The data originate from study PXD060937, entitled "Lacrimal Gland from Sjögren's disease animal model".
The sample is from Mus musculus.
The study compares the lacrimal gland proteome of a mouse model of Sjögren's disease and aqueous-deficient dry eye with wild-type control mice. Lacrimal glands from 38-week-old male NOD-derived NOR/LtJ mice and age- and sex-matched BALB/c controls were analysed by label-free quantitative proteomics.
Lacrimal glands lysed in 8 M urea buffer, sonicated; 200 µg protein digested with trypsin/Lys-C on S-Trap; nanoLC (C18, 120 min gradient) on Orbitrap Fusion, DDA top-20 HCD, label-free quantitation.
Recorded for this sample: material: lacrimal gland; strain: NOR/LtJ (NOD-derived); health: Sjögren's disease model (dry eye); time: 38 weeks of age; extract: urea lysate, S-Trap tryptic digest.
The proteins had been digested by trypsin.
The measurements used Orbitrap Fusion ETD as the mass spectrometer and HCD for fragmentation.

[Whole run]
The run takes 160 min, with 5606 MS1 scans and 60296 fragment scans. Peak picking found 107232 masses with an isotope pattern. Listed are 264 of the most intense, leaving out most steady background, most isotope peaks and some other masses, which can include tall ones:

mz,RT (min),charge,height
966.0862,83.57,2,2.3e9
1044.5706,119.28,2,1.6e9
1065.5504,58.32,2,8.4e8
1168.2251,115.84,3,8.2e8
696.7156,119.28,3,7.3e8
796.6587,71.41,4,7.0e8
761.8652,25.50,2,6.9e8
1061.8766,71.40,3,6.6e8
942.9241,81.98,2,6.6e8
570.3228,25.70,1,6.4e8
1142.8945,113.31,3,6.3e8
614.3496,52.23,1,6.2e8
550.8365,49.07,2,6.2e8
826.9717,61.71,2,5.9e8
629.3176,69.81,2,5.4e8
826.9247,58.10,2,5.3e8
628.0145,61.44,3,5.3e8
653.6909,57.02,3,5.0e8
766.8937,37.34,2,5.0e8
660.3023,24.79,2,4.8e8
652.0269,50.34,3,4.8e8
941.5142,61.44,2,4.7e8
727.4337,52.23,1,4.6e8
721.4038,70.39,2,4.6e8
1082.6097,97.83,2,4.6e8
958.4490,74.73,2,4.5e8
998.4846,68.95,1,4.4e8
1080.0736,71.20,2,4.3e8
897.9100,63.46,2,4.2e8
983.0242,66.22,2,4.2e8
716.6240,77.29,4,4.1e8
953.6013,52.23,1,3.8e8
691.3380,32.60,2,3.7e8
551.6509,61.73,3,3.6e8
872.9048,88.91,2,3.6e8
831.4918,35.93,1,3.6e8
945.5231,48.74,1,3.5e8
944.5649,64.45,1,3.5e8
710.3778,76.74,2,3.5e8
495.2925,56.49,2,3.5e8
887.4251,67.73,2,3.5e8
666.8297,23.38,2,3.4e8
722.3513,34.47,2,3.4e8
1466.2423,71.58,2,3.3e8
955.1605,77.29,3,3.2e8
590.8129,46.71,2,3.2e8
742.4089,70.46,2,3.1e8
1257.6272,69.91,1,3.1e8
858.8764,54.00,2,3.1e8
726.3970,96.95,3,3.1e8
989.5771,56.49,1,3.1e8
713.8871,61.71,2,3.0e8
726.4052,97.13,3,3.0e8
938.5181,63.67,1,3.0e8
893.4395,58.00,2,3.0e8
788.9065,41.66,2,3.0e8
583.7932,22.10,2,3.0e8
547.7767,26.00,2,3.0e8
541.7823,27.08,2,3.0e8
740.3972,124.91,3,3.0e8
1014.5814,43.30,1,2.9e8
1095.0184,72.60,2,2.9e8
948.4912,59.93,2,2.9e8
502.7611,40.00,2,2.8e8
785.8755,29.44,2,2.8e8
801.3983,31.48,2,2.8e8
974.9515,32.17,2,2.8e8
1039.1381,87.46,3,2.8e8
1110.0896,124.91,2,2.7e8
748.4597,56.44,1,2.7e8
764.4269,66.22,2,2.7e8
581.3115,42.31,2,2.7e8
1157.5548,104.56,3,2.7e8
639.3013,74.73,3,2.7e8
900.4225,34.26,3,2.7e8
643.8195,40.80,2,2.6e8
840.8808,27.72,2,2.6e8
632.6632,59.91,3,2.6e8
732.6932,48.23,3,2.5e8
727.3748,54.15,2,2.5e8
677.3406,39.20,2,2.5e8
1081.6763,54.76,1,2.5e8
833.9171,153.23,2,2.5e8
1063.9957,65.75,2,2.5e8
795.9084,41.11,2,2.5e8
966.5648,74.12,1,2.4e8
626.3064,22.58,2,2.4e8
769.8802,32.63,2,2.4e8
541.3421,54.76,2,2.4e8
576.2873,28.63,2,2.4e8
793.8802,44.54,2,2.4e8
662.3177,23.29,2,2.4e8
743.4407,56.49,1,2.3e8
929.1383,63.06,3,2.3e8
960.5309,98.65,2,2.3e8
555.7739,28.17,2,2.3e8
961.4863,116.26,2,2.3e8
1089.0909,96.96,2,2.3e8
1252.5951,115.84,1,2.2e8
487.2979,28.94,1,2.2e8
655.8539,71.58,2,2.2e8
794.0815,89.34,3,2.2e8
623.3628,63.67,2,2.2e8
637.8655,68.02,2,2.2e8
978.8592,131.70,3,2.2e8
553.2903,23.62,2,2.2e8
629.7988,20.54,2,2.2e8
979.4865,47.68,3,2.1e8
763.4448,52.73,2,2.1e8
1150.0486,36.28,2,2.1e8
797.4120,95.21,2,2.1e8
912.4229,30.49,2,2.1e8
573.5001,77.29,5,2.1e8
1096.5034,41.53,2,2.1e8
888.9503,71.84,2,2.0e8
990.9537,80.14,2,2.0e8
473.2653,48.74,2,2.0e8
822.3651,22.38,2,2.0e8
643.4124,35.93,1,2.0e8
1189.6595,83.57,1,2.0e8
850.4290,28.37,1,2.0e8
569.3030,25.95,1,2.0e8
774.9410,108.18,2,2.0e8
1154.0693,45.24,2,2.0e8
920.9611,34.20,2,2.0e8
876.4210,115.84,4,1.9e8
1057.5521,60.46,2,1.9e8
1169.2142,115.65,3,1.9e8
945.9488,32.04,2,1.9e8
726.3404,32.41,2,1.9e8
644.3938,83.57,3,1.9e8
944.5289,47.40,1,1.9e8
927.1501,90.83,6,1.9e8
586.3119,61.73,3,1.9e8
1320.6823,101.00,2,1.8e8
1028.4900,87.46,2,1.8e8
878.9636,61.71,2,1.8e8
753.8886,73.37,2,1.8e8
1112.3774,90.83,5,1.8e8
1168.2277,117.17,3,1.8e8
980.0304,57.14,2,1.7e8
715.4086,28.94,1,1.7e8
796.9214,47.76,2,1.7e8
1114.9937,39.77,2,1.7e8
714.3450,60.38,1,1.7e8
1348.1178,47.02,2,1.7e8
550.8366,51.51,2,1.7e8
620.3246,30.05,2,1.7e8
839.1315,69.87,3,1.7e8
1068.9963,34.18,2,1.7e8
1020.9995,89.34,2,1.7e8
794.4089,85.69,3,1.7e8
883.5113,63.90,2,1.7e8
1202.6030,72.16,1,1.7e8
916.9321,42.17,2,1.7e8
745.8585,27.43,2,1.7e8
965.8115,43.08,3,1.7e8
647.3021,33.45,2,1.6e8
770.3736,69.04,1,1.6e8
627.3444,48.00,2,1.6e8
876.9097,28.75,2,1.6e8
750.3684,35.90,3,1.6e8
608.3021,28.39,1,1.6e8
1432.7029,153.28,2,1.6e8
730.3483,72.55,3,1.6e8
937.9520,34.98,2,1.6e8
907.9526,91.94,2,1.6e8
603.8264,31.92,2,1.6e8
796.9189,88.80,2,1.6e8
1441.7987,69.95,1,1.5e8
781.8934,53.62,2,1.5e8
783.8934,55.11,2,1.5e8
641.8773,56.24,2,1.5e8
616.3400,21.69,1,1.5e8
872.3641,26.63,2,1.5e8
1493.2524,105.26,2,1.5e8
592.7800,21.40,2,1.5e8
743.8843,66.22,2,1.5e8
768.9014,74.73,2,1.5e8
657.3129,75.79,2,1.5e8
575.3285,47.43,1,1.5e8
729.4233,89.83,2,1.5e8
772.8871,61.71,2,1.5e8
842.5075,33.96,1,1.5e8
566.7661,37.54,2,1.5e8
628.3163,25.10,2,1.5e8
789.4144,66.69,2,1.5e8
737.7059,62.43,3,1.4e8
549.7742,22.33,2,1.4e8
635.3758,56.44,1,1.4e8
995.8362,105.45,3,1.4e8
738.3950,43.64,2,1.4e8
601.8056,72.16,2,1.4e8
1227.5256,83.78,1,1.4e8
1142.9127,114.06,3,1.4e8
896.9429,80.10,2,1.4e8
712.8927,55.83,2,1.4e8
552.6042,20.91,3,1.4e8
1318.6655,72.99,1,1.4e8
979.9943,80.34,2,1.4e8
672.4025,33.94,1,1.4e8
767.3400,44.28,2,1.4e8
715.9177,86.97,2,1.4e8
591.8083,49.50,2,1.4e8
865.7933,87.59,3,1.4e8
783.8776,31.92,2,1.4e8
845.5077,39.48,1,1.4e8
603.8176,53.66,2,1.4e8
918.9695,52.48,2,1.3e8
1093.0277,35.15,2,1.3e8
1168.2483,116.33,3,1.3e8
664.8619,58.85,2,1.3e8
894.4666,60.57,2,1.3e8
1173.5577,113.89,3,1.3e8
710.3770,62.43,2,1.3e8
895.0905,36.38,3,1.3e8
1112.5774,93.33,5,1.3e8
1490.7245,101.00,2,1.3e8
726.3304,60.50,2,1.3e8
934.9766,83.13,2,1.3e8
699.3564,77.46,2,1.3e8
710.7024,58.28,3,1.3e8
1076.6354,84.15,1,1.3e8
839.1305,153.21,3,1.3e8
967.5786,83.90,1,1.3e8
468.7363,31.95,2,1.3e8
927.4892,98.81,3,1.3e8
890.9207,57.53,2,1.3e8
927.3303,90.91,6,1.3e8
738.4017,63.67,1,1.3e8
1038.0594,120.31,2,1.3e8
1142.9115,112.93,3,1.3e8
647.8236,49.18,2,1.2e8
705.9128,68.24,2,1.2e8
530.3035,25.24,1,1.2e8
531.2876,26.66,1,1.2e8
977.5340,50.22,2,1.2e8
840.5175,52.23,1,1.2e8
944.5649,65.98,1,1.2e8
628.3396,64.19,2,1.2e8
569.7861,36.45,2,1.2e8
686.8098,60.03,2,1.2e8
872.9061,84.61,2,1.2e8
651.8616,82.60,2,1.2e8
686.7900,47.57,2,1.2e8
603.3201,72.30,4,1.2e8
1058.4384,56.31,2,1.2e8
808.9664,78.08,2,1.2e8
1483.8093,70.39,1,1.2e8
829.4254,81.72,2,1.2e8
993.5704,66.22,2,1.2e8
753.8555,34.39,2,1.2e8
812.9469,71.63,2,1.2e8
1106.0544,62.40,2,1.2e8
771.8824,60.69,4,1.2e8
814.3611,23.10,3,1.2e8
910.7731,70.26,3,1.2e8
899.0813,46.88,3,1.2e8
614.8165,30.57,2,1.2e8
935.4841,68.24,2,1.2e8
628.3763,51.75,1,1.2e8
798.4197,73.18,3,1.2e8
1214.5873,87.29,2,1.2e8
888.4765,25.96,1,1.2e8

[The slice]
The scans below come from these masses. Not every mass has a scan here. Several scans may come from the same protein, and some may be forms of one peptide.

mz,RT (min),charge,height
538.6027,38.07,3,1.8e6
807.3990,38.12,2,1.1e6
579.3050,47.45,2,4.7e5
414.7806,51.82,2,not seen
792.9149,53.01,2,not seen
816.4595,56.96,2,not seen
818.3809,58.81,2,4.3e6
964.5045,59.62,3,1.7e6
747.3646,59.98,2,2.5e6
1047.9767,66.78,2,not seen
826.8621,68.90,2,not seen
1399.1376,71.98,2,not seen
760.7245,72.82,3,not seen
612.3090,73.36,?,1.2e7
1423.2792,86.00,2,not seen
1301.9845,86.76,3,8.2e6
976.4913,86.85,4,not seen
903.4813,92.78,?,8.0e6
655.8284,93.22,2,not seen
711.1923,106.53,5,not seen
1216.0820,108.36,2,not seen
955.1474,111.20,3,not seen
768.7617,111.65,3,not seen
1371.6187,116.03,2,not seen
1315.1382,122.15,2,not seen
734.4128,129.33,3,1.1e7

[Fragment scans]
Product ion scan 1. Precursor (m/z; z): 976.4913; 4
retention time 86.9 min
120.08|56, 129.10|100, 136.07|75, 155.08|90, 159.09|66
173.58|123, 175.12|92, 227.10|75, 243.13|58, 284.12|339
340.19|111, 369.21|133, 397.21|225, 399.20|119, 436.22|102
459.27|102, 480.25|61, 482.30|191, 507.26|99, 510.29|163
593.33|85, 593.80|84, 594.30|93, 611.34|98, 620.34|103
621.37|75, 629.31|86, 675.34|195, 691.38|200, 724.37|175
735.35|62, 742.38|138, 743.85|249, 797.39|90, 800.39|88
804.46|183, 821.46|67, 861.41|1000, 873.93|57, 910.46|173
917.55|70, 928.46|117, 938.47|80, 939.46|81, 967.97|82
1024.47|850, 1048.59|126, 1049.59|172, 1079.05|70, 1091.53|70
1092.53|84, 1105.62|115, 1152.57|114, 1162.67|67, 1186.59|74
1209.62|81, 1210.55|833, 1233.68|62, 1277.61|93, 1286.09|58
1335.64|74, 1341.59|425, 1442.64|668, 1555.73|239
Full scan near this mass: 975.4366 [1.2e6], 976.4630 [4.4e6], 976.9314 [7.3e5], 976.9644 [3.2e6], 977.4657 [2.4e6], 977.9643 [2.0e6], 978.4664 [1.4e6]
Explained peaks: 436.22 = y4, 507.26 = y5 +A, 620.34 = y6 +L, 691.38 = y7 +A, 804.46 = y8 +L, 917.55 = y9 +L, 1105.62 = y11 +ST, 1233.68 = y12 +Q, 1079.05 = y20++, 1152.57 = y21++ +F, 797.39 = b7, 399.20 = b7++, 910.46 = b8 +I, 1186.59 = b10 +FE, 593.80 = b10++, 629.31 = b11++ +A, 743.85 = b13++ +ND, 800.39 = b14++ +L, 873.93 = b15++ +F, 938.47 = b16++ +E, 1286.09 = b22++, 1335.64 = b23++ +V, 129.10 = y1-H2O, 735.35 = b13-NH3++, 1277.61 = b22-NH3++, 120.08 = imm(F), 136.07 = imm(Y), 594.30 = b10++ iso1
Sequence: YGVKPHDIFEANDLFENTNHTQVQSTLLALASMAK, probability 99%
Likely also present: GPELLTM(ox)WFGESEANVR, charge 2, m/z 976.46; its peaks: 155.08 = b2, 175.12 = y1, 284.12 = b3, 397.21 = b4, 459.27 = y4, 510.29 = b5, 611.34 = b6, 675.34 = y6, 861.41 = y8, 1341.59 = y11, 1442.64 = y12

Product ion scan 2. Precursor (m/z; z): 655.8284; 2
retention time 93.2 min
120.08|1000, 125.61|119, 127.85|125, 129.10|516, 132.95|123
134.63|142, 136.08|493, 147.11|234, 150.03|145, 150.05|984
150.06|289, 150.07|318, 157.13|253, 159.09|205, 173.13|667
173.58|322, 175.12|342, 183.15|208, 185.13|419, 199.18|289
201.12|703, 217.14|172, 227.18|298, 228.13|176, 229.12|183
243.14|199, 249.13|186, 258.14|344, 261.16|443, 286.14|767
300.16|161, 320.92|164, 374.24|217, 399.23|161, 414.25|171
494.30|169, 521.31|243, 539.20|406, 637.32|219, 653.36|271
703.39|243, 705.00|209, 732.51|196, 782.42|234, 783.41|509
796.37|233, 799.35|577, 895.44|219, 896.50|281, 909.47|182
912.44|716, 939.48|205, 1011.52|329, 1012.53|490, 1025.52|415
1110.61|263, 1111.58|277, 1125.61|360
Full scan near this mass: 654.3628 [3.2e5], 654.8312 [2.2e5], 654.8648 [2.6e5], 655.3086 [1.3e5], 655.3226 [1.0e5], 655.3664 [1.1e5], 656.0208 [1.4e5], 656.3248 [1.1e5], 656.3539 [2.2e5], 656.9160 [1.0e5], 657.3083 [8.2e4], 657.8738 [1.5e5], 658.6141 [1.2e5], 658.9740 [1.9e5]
Explained peaks: 147.11 = y1 +K, 261.16 = y2 +N, 374.24 = y3 +I, 521.31 = y4 +F, 799.35 = y6 +C(mmts)E, 912.44 = y7 +L, 1025.52 = y8 +I, 286.14 = b3 +DGI, 399.23 = b4 +I, 129.10 = y1-H2O, 494.30 = b5-H2O, 258.14 = a3, 539.20 = int. LC(mmts)EF, 120.08 = imm(F)
Sequence: DGIILC(mmts)EFINK, probability 99%

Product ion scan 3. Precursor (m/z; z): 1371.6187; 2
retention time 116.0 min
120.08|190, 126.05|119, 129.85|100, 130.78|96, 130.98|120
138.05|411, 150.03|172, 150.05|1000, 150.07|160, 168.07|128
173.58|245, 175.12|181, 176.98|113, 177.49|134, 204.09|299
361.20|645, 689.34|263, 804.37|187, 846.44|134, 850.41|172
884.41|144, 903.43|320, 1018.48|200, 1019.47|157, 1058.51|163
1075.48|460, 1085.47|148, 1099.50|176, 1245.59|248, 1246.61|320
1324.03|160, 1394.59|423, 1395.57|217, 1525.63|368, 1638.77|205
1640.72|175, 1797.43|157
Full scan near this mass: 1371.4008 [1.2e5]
Explained peaks: 175.12 = y1 +R, 361.20 = y2 +W, 689.34 = y5 +VND, 804.37 = y6 +D, 903.43 = y7 +V, 1075.48 = y9 +GD, 1245.59 = y11 +GL, 1394.59 = y12 +C(mmts), 1525.63 = y13 +M, 120.08 = imm(F), 1246.61 = y11 iso1
Sequence: IFDENELELLMC(mmts)GLGDVDVNDWR picked at isotope +1, probability 90%

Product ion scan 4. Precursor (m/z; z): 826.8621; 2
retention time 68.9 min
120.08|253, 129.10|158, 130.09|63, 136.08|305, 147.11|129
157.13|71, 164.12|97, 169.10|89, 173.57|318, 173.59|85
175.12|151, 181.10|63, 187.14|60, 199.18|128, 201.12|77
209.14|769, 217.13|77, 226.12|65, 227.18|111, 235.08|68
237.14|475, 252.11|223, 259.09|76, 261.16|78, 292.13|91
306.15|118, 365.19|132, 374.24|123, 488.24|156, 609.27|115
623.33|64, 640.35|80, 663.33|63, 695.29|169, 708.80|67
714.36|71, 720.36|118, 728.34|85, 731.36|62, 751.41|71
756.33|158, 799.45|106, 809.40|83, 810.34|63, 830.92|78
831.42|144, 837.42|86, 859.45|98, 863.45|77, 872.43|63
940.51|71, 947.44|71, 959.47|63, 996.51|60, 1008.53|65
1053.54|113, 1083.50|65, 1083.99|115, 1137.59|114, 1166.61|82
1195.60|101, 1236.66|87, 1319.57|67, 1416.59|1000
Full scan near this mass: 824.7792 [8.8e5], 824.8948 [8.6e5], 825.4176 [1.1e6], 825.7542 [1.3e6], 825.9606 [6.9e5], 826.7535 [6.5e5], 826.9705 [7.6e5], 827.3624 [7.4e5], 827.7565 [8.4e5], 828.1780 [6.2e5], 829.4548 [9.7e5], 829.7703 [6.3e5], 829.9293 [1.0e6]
Explained peaks: 175.12 = y1 +R, 695.29 = y5, 1416.59 = y12, 708.80 = y12++, 237.14 = b2 +HV, 209.14 = a2, 226.12 = int. PGA, 306.15 = int. ASF, 120.08 = imm(F)
Sequence: HVPGASFFDIEEC(mmts)R, probability 60%

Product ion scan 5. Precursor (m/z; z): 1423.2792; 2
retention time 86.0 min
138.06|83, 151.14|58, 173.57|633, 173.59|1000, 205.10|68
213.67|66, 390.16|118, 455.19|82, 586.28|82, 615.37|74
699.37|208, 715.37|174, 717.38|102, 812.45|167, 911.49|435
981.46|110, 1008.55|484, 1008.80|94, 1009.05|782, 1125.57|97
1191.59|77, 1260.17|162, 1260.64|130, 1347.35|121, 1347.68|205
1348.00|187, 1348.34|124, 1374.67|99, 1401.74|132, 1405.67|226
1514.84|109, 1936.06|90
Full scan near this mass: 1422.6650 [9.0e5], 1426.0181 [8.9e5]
Explained peaks: 715.37 = y6, 911.49 = y8 +PV, 1401.74 = y12, 1008.55 = y18++, 717.38 = b6, 699.37 = b6-H2O, 812.45 = b7-H2O, 390.16 = int. PEY, 1009.05 = y18++ iso1
Sequence: LTLPEYLPPHAVIYIDVPVPEVQSR, probability 90%

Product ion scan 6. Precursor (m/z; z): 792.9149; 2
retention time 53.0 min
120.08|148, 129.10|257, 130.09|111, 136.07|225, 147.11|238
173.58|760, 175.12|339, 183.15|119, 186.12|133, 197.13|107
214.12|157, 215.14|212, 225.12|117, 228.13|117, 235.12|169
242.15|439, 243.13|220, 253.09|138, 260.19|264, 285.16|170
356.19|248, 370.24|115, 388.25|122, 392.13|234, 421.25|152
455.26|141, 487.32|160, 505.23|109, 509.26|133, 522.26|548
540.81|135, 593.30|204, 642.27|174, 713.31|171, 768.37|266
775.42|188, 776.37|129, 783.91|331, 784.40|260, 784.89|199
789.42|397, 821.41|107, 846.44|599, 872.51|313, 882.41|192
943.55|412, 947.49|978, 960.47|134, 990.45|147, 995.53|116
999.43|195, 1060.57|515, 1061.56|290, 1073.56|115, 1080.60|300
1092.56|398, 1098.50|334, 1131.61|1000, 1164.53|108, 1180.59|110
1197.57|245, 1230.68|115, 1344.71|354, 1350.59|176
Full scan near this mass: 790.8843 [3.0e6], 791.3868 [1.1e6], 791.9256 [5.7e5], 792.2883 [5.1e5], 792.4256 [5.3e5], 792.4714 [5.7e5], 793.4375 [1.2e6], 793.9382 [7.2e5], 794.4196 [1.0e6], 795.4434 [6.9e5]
Explained peaks: 147.11 = y1 +K, 260.19 = y2 +L, 388.25 = y3 +Q, 487.32 = y4 +V, 872.51 = y8, 943.55 = y9 +A, 1080.60 = y10 +H, 540.81 = y10++, 243.13 = b2 +EL, 392.13 = b3 +C(mmts), 642.27 = b5 +LH, 713.31 = b6 +A, 999.43 = b9 +TQG, 1098.50 = b10 +V, 1197.57 = b11 +V, 129.10 = y1-H2O, 130.09 = y1-NH3, 370.24 = y3-H2O, 225.12 = b2-H2O, 215.14 = a2, 783.91 = p-H2O++, 784.40 = p-NH3++, 285.16 = int. QGV
Sequence: ELC(mmts)LHATQGVVQLK, probability 99%
Likely also present: LQNVAITGPAVPYSR, charge 2, m/z 793.44; its peaks: 175.12 = y1, 242.15 = b2, 356.19 = b3, 455.26 = b4, 522.26 = y4, 789.42 = y7, 846.44 = y8, 947.49 = y9, 1060.57 = y10, 1131.61 = y11, 1230.68 = y12, 1344.71 = y13

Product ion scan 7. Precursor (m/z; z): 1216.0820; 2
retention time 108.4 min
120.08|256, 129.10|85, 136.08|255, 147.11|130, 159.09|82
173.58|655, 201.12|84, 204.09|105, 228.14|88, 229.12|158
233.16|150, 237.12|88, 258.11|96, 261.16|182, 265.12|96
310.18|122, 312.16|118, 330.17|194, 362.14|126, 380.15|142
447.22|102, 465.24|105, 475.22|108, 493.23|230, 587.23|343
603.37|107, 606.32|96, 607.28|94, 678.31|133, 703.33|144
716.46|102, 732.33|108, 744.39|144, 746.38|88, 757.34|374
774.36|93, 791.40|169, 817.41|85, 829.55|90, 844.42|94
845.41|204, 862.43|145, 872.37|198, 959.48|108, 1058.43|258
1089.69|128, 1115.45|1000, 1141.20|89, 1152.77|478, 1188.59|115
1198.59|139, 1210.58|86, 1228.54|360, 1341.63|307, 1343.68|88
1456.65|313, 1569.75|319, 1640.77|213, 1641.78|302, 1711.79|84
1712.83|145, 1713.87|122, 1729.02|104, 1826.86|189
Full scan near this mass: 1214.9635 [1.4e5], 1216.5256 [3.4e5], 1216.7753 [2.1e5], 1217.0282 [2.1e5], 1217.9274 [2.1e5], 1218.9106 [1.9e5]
Explained peaks: 147.11 = y1 +K, 310.18 = y2 +Y, 587.23 = y4 +C(mmts)Q, 757.34 = y6 +GL, 872.37 = y7 +D, 1058.43 = y9 +GE, 1115.45 = y10 +G, 1228.54 = y11 +L, 1341.63 = y12 +L, 1456.65 = y13 +D, 1569.75 = y14 +L, 1640.77 = y15 +A, 1711.79 = y16 +A, 229.12 = b2 +ID, 330.17 = b3 +T, 493.23 = b4 +Y, 606.32 = b5 +L, 791.40 = b7 +NA, 862.43 = b8 +A, 129.10 = y1-H2O, 312.16 = b3-H2O, 475.22 = b4-H2O, 703.33 = b6-NH3, 774.36 = b7-NH3, 844.42 = b8-H2O, 845.41 = b8-NH3, 201.12 = a2, 465.24 = a4, 228.14 = int. LN, 237.12 = int. TY-CO, 265.12 = int. TY, 362.14 = int. DTY-H2O, 380.15 = int. DTY, 136.08 = imm(Y), 1641.78 = y15 iso1
Sequence: IDTYLNAALDLLGGEDGLC(mmts)QYK, probability 99%

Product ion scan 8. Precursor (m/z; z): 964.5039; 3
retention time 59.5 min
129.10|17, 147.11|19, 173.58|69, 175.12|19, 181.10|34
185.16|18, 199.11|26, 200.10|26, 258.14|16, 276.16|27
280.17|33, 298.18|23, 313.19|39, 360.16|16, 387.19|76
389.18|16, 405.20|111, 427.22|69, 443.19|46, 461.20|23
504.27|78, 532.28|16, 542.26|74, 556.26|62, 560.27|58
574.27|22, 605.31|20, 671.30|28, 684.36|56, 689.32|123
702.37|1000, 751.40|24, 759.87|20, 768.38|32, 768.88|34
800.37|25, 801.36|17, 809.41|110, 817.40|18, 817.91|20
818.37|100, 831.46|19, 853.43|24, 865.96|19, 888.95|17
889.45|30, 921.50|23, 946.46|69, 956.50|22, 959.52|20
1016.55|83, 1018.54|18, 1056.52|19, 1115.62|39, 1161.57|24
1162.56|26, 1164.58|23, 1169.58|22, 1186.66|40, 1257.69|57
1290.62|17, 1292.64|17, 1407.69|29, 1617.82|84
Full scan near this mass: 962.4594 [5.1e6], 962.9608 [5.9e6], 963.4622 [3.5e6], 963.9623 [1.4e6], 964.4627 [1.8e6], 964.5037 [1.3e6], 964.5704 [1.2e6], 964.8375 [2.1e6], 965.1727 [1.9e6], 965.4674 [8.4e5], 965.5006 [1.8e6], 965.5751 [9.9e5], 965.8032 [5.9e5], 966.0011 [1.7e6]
Explained peaks: 175.12 = y1 +R, 1016.55 = y9, 1115.62 = y10 +V, 1186.66 = y11 +A, 1257.69 = y12 +A, 1169.58 = b9, 1407.69 = b11 +HT, 768.38 = b12++ +Q, 817.91 = b13++ +V, 853.43 = b14++ +A, 888.95 = b15++ +A, 185.16 = a2, 768.88 = b12++ iso1, 889.45 = b15++ iso1
Sequence: LVQYDHHYLHTQVAAVGQEPLLFGR, probability 90%
Likely also present: QAIPLDQNEGIYVQDVK, charge 2, m/z 965.50; its peaks: 147.11 = y1, 200.10 = b2, 313.19 = b3, 751.40 = y6, 1292.64 = y11, 1617.82 = y14

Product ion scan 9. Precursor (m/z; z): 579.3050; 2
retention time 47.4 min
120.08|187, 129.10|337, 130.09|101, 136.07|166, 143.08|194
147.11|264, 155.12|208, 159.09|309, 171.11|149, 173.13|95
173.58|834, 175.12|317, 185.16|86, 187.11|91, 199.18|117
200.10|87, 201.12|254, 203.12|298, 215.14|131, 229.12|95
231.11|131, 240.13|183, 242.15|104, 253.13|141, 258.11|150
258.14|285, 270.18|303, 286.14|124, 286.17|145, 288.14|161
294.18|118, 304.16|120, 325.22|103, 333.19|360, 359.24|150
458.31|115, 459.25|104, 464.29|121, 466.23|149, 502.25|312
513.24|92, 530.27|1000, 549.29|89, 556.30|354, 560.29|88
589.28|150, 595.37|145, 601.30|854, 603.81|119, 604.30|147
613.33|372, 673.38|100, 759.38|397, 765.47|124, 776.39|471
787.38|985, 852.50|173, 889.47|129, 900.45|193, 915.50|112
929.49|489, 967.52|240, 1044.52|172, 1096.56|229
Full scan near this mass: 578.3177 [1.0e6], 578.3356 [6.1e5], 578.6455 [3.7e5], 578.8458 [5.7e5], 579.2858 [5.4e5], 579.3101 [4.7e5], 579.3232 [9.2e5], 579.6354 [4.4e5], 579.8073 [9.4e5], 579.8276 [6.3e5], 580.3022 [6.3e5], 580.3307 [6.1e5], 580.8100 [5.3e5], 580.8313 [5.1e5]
Explained peaks: 175.12 = y1 +R, 530.27 = y5, 601.30 = y6 +A, 787.38 = y7 +W, 1044.52 = y10 +GSL, 171.11 = b2 +LG, 258.14 = b3 +S, 513.24 = y5-NH3, 240.13 = b3-H2O, 159.09 = imm(W)
Sequence: LGSLWAPSGNR, probability 99%
Likely also present: AAAGELQEDSGLHVLAR, charge 3, m/z 579.63; its peaks: 143.08 = b2, 359.24 = y3, 458.31 = y4, 595.37 = y5, 765.47 = y7, 852.50 = y8, 967.52 = y9, 1096.56 = y10

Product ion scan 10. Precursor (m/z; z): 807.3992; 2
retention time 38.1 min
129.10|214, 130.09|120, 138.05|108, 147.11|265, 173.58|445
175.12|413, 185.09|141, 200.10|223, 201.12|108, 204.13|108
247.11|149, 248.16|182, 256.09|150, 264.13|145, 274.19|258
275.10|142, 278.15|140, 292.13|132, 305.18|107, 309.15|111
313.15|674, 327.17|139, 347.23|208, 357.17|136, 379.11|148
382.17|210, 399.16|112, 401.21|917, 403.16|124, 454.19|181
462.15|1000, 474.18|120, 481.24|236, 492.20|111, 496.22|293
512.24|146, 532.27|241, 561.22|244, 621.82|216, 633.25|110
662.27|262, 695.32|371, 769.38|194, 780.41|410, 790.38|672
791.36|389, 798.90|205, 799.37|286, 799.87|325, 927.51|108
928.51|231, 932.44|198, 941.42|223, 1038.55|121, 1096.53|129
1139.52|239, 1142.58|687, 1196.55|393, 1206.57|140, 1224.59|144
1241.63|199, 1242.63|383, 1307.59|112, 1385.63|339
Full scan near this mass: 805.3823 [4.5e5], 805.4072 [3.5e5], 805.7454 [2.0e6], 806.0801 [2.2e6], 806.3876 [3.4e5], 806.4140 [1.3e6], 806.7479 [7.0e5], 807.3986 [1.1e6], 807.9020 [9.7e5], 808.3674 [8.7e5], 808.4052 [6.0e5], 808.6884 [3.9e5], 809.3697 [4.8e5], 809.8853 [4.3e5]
Explained peaks: 147.11 = y1 +K, 278.15 = y2 +M, 927.51 = y8, 1241.63 = y11 +GEQ, 129.10 = y1-H2O, 130.09 = y1-NH3, 1038.55 = y9-NH3, 1224.59 = y11-NH3, 256.09 = b3-H2O, 798.90 = p-NH3++
Sequence: EGSVGEQGTHLQLMK, probability 90%

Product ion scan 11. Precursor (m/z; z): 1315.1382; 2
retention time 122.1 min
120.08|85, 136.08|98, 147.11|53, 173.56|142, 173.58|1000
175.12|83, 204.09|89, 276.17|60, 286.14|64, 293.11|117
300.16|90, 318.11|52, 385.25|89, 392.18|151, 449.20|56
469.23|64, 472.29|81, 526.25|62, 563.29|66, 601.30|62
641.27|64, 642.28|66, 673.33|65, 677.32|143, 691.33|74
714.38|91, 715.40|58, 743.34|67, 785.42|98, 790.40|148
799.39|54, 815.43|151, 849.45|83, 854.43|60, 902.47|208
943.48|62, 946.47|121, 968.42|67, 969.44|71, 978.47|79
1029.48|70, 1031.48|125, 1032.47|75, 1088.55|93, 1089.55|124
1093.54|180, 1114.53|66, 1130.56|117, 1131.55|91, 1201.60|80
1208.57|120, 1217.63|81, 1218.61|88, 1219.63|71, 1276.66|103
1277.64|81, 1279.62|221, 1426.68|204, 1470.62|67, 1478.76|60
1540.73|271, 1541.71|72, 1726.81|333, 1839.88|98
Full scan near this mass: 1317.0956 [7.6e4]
Explained peaks: 175.12 = y1 +R, 385.25 = y3 +PL, 472.29 = y4 +S, 714.38 = y6 +NQ, 815.43 = y7 +T, 946.47 = y8 +M, 1093.54 = y9 +F, 1208.57 = y10 +D, 1279.62 = y11 +A, 1426.68 = y12 +F, 1540.73 = y13 +N, 1726.81 = y14 +W, 1839.88 = y15 +I, 293.11 = b2 +EY, 392.18 = b3 +V, 677.32 = b6 +VGE, 790.40 = b7 +L, 1089.55 = b9 +IW, 286.14 = int. VGE, 300.16 = int. GEL, 120.08 = imm(F), 136.08 = imm(Y)
Sequence: EYVVGELIWNFADFMTNQSPLR, probability 99%

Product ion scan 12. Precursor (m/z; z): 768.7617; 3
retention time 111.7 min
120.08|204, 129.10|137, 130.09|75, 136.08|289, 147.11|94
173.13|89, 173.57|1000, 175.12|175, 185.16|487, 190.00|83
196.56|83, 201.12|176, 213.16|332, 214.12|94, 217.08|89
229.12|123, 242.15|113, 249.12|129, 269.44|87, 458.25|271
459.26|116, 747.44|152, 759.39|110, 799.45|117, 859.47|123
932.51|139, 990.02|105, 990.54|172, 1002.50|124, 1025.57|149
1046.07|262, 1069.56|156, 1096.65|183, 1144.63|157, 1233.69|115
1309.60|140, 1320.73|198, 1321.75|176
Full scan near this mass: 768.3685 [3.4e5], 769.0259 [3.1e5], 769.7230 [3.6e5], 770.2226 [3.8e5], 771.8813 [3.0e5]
Explained peaks: no assignments
Sequence: no reliable match

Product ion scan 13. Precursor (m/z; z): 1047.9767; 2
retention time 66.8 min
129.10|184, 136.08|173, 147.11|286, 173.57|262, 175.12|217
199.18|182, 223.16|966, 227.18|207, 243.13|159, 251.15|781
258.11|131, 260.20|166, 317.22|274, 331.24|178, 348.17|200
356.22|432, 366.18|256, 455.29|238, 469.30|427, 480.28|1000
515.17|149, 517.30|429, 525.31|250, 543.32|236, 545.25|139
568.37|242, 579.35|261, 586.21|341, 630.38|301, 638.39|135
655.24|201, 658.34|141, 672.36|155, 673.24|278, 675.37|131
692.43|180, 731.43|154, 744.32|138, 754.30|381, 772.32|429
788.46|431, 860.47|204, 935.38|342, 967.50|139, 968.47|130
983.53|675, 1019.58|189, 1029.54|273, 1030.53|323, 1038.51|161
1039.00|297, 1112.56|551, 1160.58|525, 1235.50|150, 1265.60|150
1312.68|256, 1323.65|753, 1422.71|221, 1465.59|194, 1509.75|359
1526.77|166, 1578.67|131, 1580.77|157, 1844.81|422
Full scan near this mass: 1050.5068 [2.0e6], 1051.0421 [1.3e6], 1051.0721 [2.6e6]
Explained peaks: 147.11 = y1 +K, 260.20 = y2 +L, 331.24 = y3 +A, 517.30 = y5 +GE, 630.38 = y6 +I, 860.47 = y8 +TE, 1160.58 = y11 +GNE, 1323.65 = y12 +Y, 1422.71 = y13 +V, 1509.75 = y14 +S, 1580.77 = y15 +A, 1844.81 = y17 +DC(mmts), 251.15 = b2 +HI, 366.18 = b3 +D, 515.17 = b4 +C(mmts), 586.21 = b5 +A, 673.24 = b6 +S, 772.32 = b7 +V, 935.38 = b8 +Y, 1235.50 = b11 +GNE, 1465.59 = b13 +TE, 1578.67 = b14 +I, 129.10 = y1-H2O, 348.17 = b3-H2O, 655.24 = b6-H2O, 754.30 = b7-H2O, 223.16 = a2, 744.32 = a7, 243.13 = int. EI, 258.11 = int. GEA, 136.08 = imm(Y)
Sequence: HIDC(mmts)ASVYGNETEIGEALK, probability 99%

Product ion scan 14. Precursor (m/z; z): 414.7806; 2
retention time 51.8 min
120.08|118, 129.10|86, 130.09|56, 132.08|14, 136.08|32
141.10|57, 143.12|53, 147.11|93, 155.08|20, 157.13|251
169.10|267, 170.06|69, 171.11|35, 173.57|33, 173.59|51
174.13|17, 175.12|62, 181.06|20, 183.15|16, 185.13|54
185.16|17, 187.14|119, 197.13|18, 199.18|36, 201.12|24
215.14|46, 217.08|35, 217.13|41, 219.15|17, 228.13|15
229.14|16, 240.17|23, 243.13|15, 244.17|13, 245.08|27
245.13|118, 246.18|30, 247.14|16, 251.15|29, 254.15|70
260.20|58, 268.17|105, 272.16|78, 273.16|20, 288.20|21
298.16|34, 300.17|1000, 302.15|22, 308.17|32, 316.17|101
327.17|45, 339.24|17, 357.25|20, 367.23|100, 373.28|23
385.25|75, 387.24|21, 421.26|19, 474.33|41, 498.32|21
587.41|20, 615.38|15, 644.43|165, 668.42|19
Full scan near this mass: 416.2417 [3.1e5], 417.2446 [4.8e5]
Explained peaks: 147.11 = y1 +K, 260.20 = y2 +I, 373.28 = y3 +L, 474.33 = y4 +T, 587.41 = y5 +I, 644.43 = y6 +G, 185.13 = b2 +AL, 129.10 = y1-H2O, 130.09 = y1-NH3, 157.13 = a2
Sequence: ALGITLIK, probability 99%

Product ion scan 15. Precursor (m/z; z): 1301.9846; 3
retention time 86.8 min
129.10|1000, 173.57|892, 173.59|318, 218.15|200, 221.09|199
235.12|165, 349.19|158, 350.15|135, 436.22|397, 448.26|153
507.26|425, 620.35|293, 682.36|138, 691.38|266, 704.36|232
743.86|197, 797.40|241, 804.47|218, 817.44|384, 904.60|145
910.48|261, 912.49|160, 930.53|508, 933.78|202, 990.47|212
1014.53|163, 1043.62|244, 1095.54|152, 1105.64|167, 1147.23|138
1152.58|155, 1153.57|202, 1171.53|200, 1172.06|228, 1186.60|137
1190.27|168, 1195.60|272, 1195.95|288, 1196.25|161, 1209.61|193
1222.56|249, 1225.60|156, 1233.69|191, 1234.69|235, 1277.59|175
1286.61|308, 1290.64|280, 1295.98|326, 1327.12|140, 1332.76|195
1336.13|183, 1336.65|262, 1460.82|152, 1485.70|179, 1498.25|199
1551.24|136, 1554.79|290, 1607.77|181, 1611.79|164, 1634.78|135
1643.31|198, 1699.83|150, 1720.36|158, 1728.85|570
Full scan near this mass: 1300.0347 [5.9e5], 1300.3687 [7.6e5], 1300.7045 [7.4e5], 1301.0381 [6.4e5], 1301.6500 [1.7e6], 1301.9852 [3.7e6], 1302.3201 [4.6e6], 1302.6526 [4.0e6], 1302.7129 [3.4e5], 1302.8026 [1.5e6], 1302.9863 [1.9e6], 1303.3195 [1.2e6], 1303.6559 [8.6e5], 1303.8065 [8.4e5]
Explained peaks: 218.15 = y2 +AK, 349.19 = y3 +M, 436.22 = y4 +S, 507.26 = y5 +A, 620.35 = y6 +L, 691.38 = y7 +A, 804.47 = y8 +L, 1105.64 = y11 +STL, 1233.69 = y12 +Q, 1332.76 = y13 +V, 1460.82 = y14 +Q, 1209.61 = y22++, 1611.79 = y29++, 1728.85 = y31++ +PH, 1195.60 = y32+++ +K, 221.09 = b2 +YG, 448.26 = b4 +VK, 682.36 = b6 +PH, 797.40 = b7 +D, 910.48 = b8 +I, 1186.60 = b10 +FE, 743.86 = b13++ +AND, 1172.06 = b20++, 1222.56 = b21++ +T, 1286.61 = b22++ +Q, 1336.13 = b23++ +V, 129.10 = y1-H2O, 1720.36 = y31-NH3++, 1277.59 = b22-H2O++, 1327.12 = b23-H2O++, 1485.70 = b26-NH3++, 1295.98 = p-H2O+++, 235.12 = int. PH, 350.15 = int. PHD, 1234.69 = y12 iso1
Sequence: YGVKPHDIFEANDLFENTN(deam)HTQVQSTLLALASMAK, probability 35%; or YGVKPHDIFEANDLFEN(deam)TNHTQVQSTLLALASMAK, probability 35%; or YGVKPHDIFEAN(deam)DLFENTNHTQVQSTLLALASMAK, probability 5%

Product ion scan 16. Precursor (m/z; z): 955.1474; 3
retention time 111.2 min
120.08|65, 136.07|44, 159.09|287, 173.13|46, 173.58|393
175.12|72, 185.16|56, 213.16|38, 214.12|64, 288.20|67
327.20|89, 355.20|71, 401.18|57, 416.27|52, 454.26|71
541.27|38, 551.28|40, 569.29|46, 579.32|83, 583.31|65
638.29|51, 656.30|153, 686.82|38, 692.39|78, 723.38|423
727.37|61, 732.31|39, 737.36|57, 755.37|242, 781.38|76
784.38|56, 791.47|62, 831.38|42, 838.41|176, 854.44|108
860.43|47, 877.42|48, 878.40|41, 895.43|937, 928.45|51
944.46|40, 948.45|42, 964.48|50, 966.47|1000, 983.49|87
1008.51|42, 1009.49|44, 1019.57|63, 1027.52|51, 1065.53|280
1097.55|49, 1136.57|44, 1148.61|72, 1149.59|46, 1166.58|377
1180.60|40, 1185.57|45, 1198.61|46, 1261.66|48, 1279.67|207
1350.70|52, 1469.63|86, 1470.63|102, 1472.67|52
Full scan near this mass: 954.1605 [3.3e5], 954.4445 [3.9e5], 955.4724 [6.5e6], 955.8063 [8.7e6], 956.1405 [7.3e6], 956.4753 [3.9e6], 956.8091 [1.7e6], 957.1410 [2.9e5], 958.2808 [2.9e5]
Explained peaks: 692.39 = y6, 791.47 = y7 +V, 1019.57 = y9 +DL, 1148.61 = y10 +E, 1279.67 = y11 +M, 1350.70 = y12 +A, 213.16 = b2 +VI, 1097.55 = b10, 1198.61 = b11 +T, 1261.66 = y11-H2O, 1180.60 = b11-H2O, 185.16 = a2, 120.08 = imm(F), 159.09 = imm(W)
Sequence: VIPSHTSFLDTWEAMEDLVFEGLVK, probability 90%

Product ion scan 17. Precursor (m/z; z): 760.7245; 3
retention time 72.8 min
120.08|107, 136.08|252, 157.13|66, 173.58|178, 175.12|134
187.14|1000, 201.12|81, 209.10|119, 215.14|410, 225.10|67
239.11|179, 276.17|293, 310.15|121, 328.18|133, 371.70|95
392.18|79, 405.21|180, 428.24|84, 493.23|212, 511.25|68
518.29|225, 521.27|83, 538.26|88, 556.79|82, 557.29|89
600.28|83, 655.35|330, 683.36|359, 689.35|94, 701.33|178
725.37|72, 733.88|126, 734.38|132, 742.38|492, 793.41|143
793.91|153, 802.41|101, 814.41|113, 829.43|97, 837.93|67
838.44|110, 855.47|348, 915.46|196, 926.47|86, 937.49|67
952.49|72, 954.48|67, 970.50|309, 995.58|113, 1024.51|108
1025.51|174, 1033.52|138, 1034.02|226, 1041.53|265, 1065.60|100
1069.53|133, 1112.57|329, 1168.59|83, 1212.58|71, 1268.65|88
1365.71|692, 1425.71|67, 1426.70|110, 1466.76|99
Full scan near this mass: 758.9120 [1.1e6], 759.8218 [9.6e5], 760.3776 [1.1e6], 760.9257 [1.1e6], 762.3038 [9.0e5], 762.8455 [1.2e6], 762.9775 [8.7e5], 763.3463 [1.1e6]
Explained peaks: 175.12 = y1 +R, 276.17 = y2 +T, 405.21 = y3 +E, 518.29 = y4 +I, 655.35 = y5 +H, 328.18 = y5++, 742.38 = y6 +S, 371.70 = y6++, 855.47 = y7 +L, 428.24 = y7++, 970.50 = y8 +D, 1041.53 = y9 +A, 521.27 = y9++, 1112.57 = y10 +A, 556.79 = y10++, 1268.65 = y12 +GV, 1365.71 = y13 +P, 683.36 = y13++, 1466.76 = y14 +T, 733.88 = y14++, 802.41 = y15++ +H, 837.93 = y16++ +A, 1033.52 = y19++ +YDI, 689.35 = y19+++, 215.14 = b2 +TL, 493.23 = b4 +YD, 814.41 = b7 +IAH, 915.46 = b8 +T, 1069.53 = b10 +PG, 1168.59 = b11 +V, 1425.71 = b14 +AAD, 838.44 = y7-NH3, 952.49 = y8-H2O, 1024.51 = y9-NH3, 793.41 = y15-H2O++, 187.14 = a2, 201.12 = int. LS, 209.10 = int. AH, 225.10 = int. SH, 239.11 = int. HT, 310.15 = int. AHT, 392.18 = int. LYD, 511.25 = int. PGVAAD, 136.08 = imm(Y), 557.29 = y10++ iso1, 734.38 = y14++ iso1, 793.91 = y15-H2O++ iso1, 1034.02 = y19++ iso1, 1426.70 = b14 iso1
Sequence: TLYDIAHTPGVAADLSHIETR, probability 99%

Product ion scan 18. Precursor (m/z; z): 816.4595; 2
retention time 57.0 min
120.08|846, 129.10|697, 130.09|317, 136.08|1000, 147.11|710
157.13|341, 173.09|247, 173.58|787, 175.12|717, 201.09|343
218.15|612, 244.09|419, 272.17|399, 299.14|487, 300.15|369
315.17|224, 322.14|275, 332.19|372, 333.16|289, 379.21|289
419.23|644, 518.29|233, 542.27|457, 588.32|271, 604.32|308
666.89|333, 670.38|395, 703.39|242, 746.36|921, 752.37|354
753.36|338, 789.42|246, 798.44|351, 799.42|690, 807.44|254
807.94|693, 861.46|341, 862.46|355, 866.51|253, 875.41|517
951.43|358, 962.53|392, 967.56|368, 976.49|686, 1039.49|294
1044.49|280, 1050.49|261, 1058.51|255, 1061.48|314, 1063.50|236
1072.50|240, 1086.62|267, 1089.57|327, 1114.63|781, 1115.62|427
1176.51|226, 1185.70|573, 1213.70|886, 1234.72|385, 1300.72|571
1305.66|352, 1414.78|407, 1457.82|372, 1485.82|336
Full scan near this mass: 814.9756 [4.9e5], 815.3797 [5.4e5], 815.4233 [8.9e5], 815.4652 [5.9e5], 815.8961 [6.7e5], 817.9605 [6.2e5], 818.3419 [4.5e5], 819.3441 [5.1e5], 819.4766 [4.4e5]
Explained peaks: 147.11 = y1 +K, 218.15 = y2 +A, 332.19 = y3 +N, 419.23 = y4 +S, 518.29 = y5 +V, 962.53 = y9, 666.89 = y12++ +LTR, 300.15 = b3 +ALD, 670.38 = b6 +LTR, 866.51 = b8 +PV, 967.56 = b9 +T, 1114.63 = b10 +F, 1213.70 = b11 +V, 1300.72 = b12 +S, 1414.78 = b13 +N, 1485.82 = b14 +A, 129.10 = y1-H2O, 130.09 = y1-NH3, 315.17 = y3-NH3, 157.13 = a2, 1086.62 = a10, 1185.70 = a11, 1457.82 = a14, 807.44 = p-H2O++, 807.94 = p-NH3++, 120.08 = imm(F)
Sequence: ALDLTRPVTFVSNAK, probability 99%

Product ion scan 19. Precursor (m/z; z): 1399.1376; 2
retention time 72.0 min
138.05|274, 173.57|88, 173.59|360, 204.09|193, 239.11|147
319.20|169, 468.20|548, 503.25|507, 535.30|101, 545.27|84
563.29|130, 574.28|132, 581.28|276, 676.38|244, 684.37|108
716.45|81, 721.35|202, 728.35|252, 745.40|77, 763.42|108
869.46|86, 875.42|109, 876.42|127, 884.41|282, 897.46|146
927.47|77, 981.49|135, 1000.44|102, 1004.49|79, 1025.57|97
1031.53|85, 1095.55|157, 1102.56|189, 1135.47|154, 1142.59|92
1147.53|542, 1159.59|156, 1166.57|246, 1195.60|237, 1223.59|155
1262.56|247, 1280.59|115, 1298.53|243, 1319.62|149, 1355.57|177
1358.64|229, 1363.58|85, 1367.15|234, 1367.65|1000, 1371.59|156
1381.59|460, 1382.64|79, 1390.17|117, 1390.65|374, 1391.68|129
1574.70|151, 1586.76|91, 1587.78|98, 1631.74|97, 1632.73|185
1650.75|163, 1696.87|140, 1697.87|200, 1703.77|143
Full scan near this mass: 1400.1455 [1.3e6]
Explained peaks: 319.20 = y3 +TAK, 468.20 = y4 +C(mmts), 581.28 = y5 +I, 728.35 = y6 +F, 875.42 = y7 +F, 1147.53 = y10 +GSQ, 1262.56 = y11 +N(deam), 1574.70 = y14 +PNT, 1631.74 = y15 +G, 239.11 = b2 +HT, 563.29 = b6, 676.38 = b7 +L, 763.42 = b8 +S, 981.49 = b10 +M(ox)A, 1166.57 = b12 +NA, 1223.59 = b13 +G, 1650.75 = b17, 745.40 = b8-H2O, 1031.53 = b11-CH4SO, 1102.56 = b12-CH4SO, 1159.59 = b13-CH4SO, 1586.76 = b17-CH4SO, 535.30 = a6, 1195.60 = a13, 1367.15 = p-CH4SO++
Sequence: HTGPGILSM(ox)ANAGPNTN(deam)GSQFFIC(mmts)TAK, probability 99%

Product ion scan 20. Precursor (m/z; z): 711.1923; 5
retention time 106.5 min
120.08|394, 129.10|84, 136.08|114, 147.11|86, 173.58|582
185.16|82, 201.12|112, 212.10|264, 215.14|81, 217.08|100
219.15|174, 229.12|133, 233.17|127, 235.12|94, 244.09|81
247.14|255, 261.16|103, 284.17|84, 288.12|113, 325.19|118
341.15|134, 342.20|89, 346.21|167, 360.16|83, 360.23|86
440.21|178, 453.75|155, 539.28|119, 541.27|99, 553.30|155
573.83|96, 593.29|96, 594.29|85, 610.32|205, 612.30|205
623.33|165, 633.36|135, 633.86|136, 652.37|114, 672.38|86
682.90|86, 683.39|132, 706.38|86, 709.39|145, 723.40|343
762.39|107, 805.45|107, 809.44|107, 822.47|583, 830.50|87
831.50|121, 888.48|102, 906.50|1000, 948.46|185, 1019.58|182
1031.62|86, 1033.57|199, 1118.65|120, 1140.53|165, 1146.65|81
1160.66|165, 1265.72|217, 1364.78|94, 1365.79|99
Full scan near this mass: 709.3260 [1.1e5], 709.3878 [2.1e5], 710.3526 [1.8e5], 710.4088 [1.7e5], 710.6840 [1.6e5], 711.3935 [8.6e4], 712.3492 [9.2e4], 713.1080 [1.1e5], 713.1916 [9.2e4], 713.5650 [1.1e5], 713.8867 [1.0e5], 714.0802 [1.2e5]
Explained peaks: 147.11 = y1 +K, 284.17 = y2 +H, 672.38 = y5 +QFI, 809.44 = y6 +H, 906.50 = y7 +P, 453.75 = y7++, 1019.58 = y8 +I, 1118.65 = y9 +V, 1265.72 = y10 +F, 633.36 = y10++, 1364.78 = y11 +V, 682.90 = y11++, 553.30 = b5, 652.37 = b6 +V, 723.40 = b7 +A, 822.47 = b8 +V, 1033.57 = b10 +PN, 1146.65 = b11 +L, 129.10 = y1-H2O, 706.38 = b7-NH3, 805.45 = b8-NH3, 201.12 = int. LS, 212.10 = int. PN, 217.08 = int. SE, 219.15 = int. VF-CO, 229.12 = int. DL, 233.17 = int. FI-CO, 235.12 = int. PH, 244.09 = int. EN, 247.14 = int. VF, 261.16 = int. FI, 288.12 = int. SEA, 325.19 = int. PNL, 341.15 = int. PEN, 342.20 = int. DLL, 346.21 = int. VFV, 360.23 = int. LVF, 440.21 = int. PENV, 539.28 = int. PENVV, 541.27 = int. PNLSE, 610.32 = int. PENVVA, 612.30 = int. PNLSEA, 623.33 = int. PHQFI, 120.08 = imm(F), 633.86 = y10++ iso1, 1365.79 = y11 iso1
Sequence: LPENVVAVPNLSEAVQDADLLVFVIPHQFIHK, probability 90%

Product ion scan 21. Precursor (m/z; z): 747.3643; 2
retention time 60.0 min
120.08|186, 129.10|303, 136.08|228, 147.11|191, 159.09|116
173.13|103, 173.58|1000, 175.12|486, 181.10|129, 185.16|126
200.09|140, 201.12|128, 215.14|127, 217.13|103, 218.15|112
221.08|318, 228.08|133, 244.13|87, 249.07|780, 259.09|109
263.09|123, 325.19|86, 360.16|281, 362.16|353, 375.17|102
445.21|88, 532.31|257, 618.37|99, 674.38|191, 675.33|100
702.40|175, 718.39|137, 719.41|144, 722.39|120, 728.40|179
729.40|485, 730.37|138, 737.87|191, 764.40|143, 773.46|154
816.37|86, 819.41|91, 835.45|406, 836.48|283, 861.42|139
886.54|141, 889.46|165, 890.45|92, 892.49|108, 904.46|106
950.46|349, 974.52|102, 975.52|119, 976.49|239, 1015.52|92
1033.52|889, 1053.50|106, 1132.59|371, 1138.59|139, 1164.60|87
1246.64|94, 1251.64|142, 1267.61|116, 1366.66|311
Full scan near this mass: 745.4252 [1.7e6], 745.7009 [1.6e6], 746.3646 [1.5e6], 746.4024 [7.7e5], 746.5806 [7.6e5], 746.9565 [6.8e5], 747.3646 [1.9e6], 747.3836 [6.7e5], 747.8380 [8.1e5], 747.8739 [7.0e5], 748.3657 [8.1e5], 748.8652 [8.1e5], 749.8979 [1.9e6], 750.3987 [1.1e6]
Explained peaks: 147.11 = y1 +K, 218.15 = y2 +A, 532.31 = y6, 718.39 = y7 +W, 889.46 = y9 +GN, 976.49 = y10 +S, 1033.52 = y11 +G, 1132.59 = y12 +V, 249.07 = b2 +VC(mmts), 362.16 = b3 +I, 129.10 = y1-H2O, 201.12 = y2-NH3, 1015.52 = y11-H2O, 221.08 = a2, 159.09 = imm(W)
Sequence: VC(mmts)IVGSGNWGSAVAK, probability 99%
Likely also present: KDSTLDAAEEIFR, charge 2, m/z 747.87; its peaks: 175.12 = y1, 244.13 = b2, 764.40 = y6, 950.46 = y8, 1164.60 = y10, 1366.66 = y12

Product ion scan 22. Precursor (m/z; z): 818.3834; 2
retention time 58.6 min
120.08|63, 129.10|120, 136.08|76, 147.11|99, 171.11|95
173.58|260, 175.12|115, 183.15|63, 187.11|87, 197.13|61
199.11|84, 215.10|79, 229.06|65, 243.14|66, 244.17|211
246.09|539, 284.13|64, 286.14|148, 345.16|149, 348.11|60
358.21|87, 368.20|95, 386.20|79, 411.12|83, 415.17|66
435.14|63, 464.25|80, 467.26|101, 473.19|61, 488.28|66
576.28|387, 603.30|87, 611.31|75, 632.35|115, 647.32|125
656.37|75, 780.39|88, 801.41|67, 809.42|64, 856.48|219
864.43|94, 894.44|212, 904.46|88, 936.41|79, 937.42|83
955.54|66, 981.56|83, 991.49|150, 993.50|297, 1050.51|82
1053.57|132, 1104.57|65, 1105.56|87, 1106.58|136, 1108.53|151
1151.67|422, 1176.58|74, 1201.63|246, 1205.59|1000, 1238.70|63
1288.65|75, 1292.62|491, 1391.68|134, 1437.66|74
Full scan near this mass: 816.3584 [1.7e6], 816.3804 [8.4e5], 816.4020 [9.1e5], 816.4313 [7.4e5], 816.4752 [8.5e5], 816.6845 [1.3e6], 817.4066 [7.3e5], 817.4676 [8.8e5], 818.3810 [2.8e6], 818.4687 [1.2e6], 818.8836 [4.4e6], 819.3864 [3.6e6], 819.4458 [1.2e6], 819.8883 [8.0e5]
Explained peaks: 147.11 = y1 +K, 576.28 = y5, 647.32 = y6 +A, 904.46 = y9 +GSL, 991.49 = y10 +S, 1104.57 = y11 +L, 1201.63 = y12 +P, 1288.65 = y13 +S, 1437.66 = y14 +C(mmts), 199.11 = b2 +TP, 348.11 = b3 +C(mmts), 435.14 = b4 +S, 129.10 = y1-H2O, 171.11 = a2
Sequence: TPC(mmts)SPLSGSLAPSNMK, probability 99%
Likely also present: MNVSPDVNYEELAR, charge 2, m/z 818.89; its peaks: 175.12 = y1, 246.09 = b2, 345.16 = b3, 488.28 = y4, 780.39 = y6, 894.44 = y7, 993.50 = y8, 1108.53 = y9, 1205.59 = y10, 1292.62 = y11, 1391.68 = y12

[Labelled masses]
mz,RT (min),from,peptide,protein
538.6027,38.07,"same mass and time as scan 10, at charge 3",EGSVGEQGTHLQLMK,Tap1
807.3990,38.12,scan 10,EGSVGEQGTHLQLMK,Tap1
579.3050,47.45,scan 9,LGSLWAPSGNR,Tap1
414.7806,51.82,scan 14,ALGITLIK,Gpd1l
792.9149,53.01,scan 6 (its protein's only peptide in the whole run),ELC(mmts)LHATQGVVQLK,Galnt3 (rests on one peptide)
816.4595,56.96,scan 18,ALDLTRPVTFVSNAK,Gusb
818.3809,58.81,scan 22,TPC(mmts)SPLSGSLAPSNMK,Tap1
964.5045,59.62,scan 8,LVQYDHHYLHTQVAAVGQEPLLFGR,Tap1
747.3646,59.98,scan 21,VC(mmts)IVGSGNWGSAVAK,Gpd1l
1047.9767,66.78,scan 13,HIDC(mmts)ASVYGNETEIGEALK,Akr1a1
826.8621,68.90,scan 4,HVPGASFFDIEEC(mmts)R (uncertain),"Tst, if the peptide is right"
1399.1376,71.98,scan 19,HTGPGILSM(ox)ANAGPNTN(deam)GSQFFIC(mmts)TAK,Ppia
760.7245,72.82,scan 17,TLYDIAHTPGVAADLSHIETR,Mdh2
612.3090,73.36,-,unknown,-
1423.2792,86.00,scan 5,LTLPEYLPPHAVIYIDVPVPEVQSR,Ndufa10
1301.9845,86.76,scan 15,YGVKPHDIFEANDLFENTN(deam)HTQVQSTLLALASMAK (only a guess),"Cnn1, if the peptide is right"
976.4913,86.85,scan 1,YGVKPHDIFEANDLFENTNHTQVQSTLLALASMAK,Cnn1
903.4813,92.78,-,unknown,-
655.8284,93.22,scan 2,DGIILC(mmts)EFINK,Cnn1
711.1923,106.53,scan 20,LPENVVAVPNLSEAVQDADLLVFVIPHQFIHK,Gpd1l
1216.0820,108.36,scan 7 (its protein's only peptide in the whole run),IDTYLNAALDLLGGEDGLC(mmts)QYK,Pla2g12a (rests on one peptide)
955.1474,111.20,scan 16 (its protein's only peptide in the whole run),VIPSHTSFLDTWEAMEDLVFEGLVK,Akr1e2 (rests on one peptide)
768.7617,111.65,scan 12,unknown,-
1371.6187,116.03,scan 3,IFDENELELLMC(mmts)GLGDVDVNDWR picked at isotope +1,Nedd4 (or a close relative)
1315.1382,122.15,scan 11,EYVVGELIWNFADFMTNQSPLR,Gusb
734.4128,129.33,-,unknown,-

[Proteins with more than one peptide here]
- Scans 1 and 2: 2 peptides of Calponin-1 (Cnn1, Q08091). These scans cover residues 56-66 and 98-132 of its 297 residues. Scan 15 may belong here too.
- Scans 8, 9, 10 and 22: 4 peptides of Antigen peptide transporter 1 (Tap1, P21958). These scans cover residues 133-143, 461-476, 545-569 and 693-707 of its 724 residues.
- Scans 11 and 18: 2 peptides of Beta-glucuronidase (Gusb, P12265). These scans cover residues 468-482 and 575-596 of its 648 residues.
- Scans 14, 20 and 21: 3 peptides of Glycerol-3-phosphate dehydrogenase 1-like protein (Gpd1l, Q3ULJ0). These scans cover residues 8-22, 71-102 and 115-122 of its 351 residues.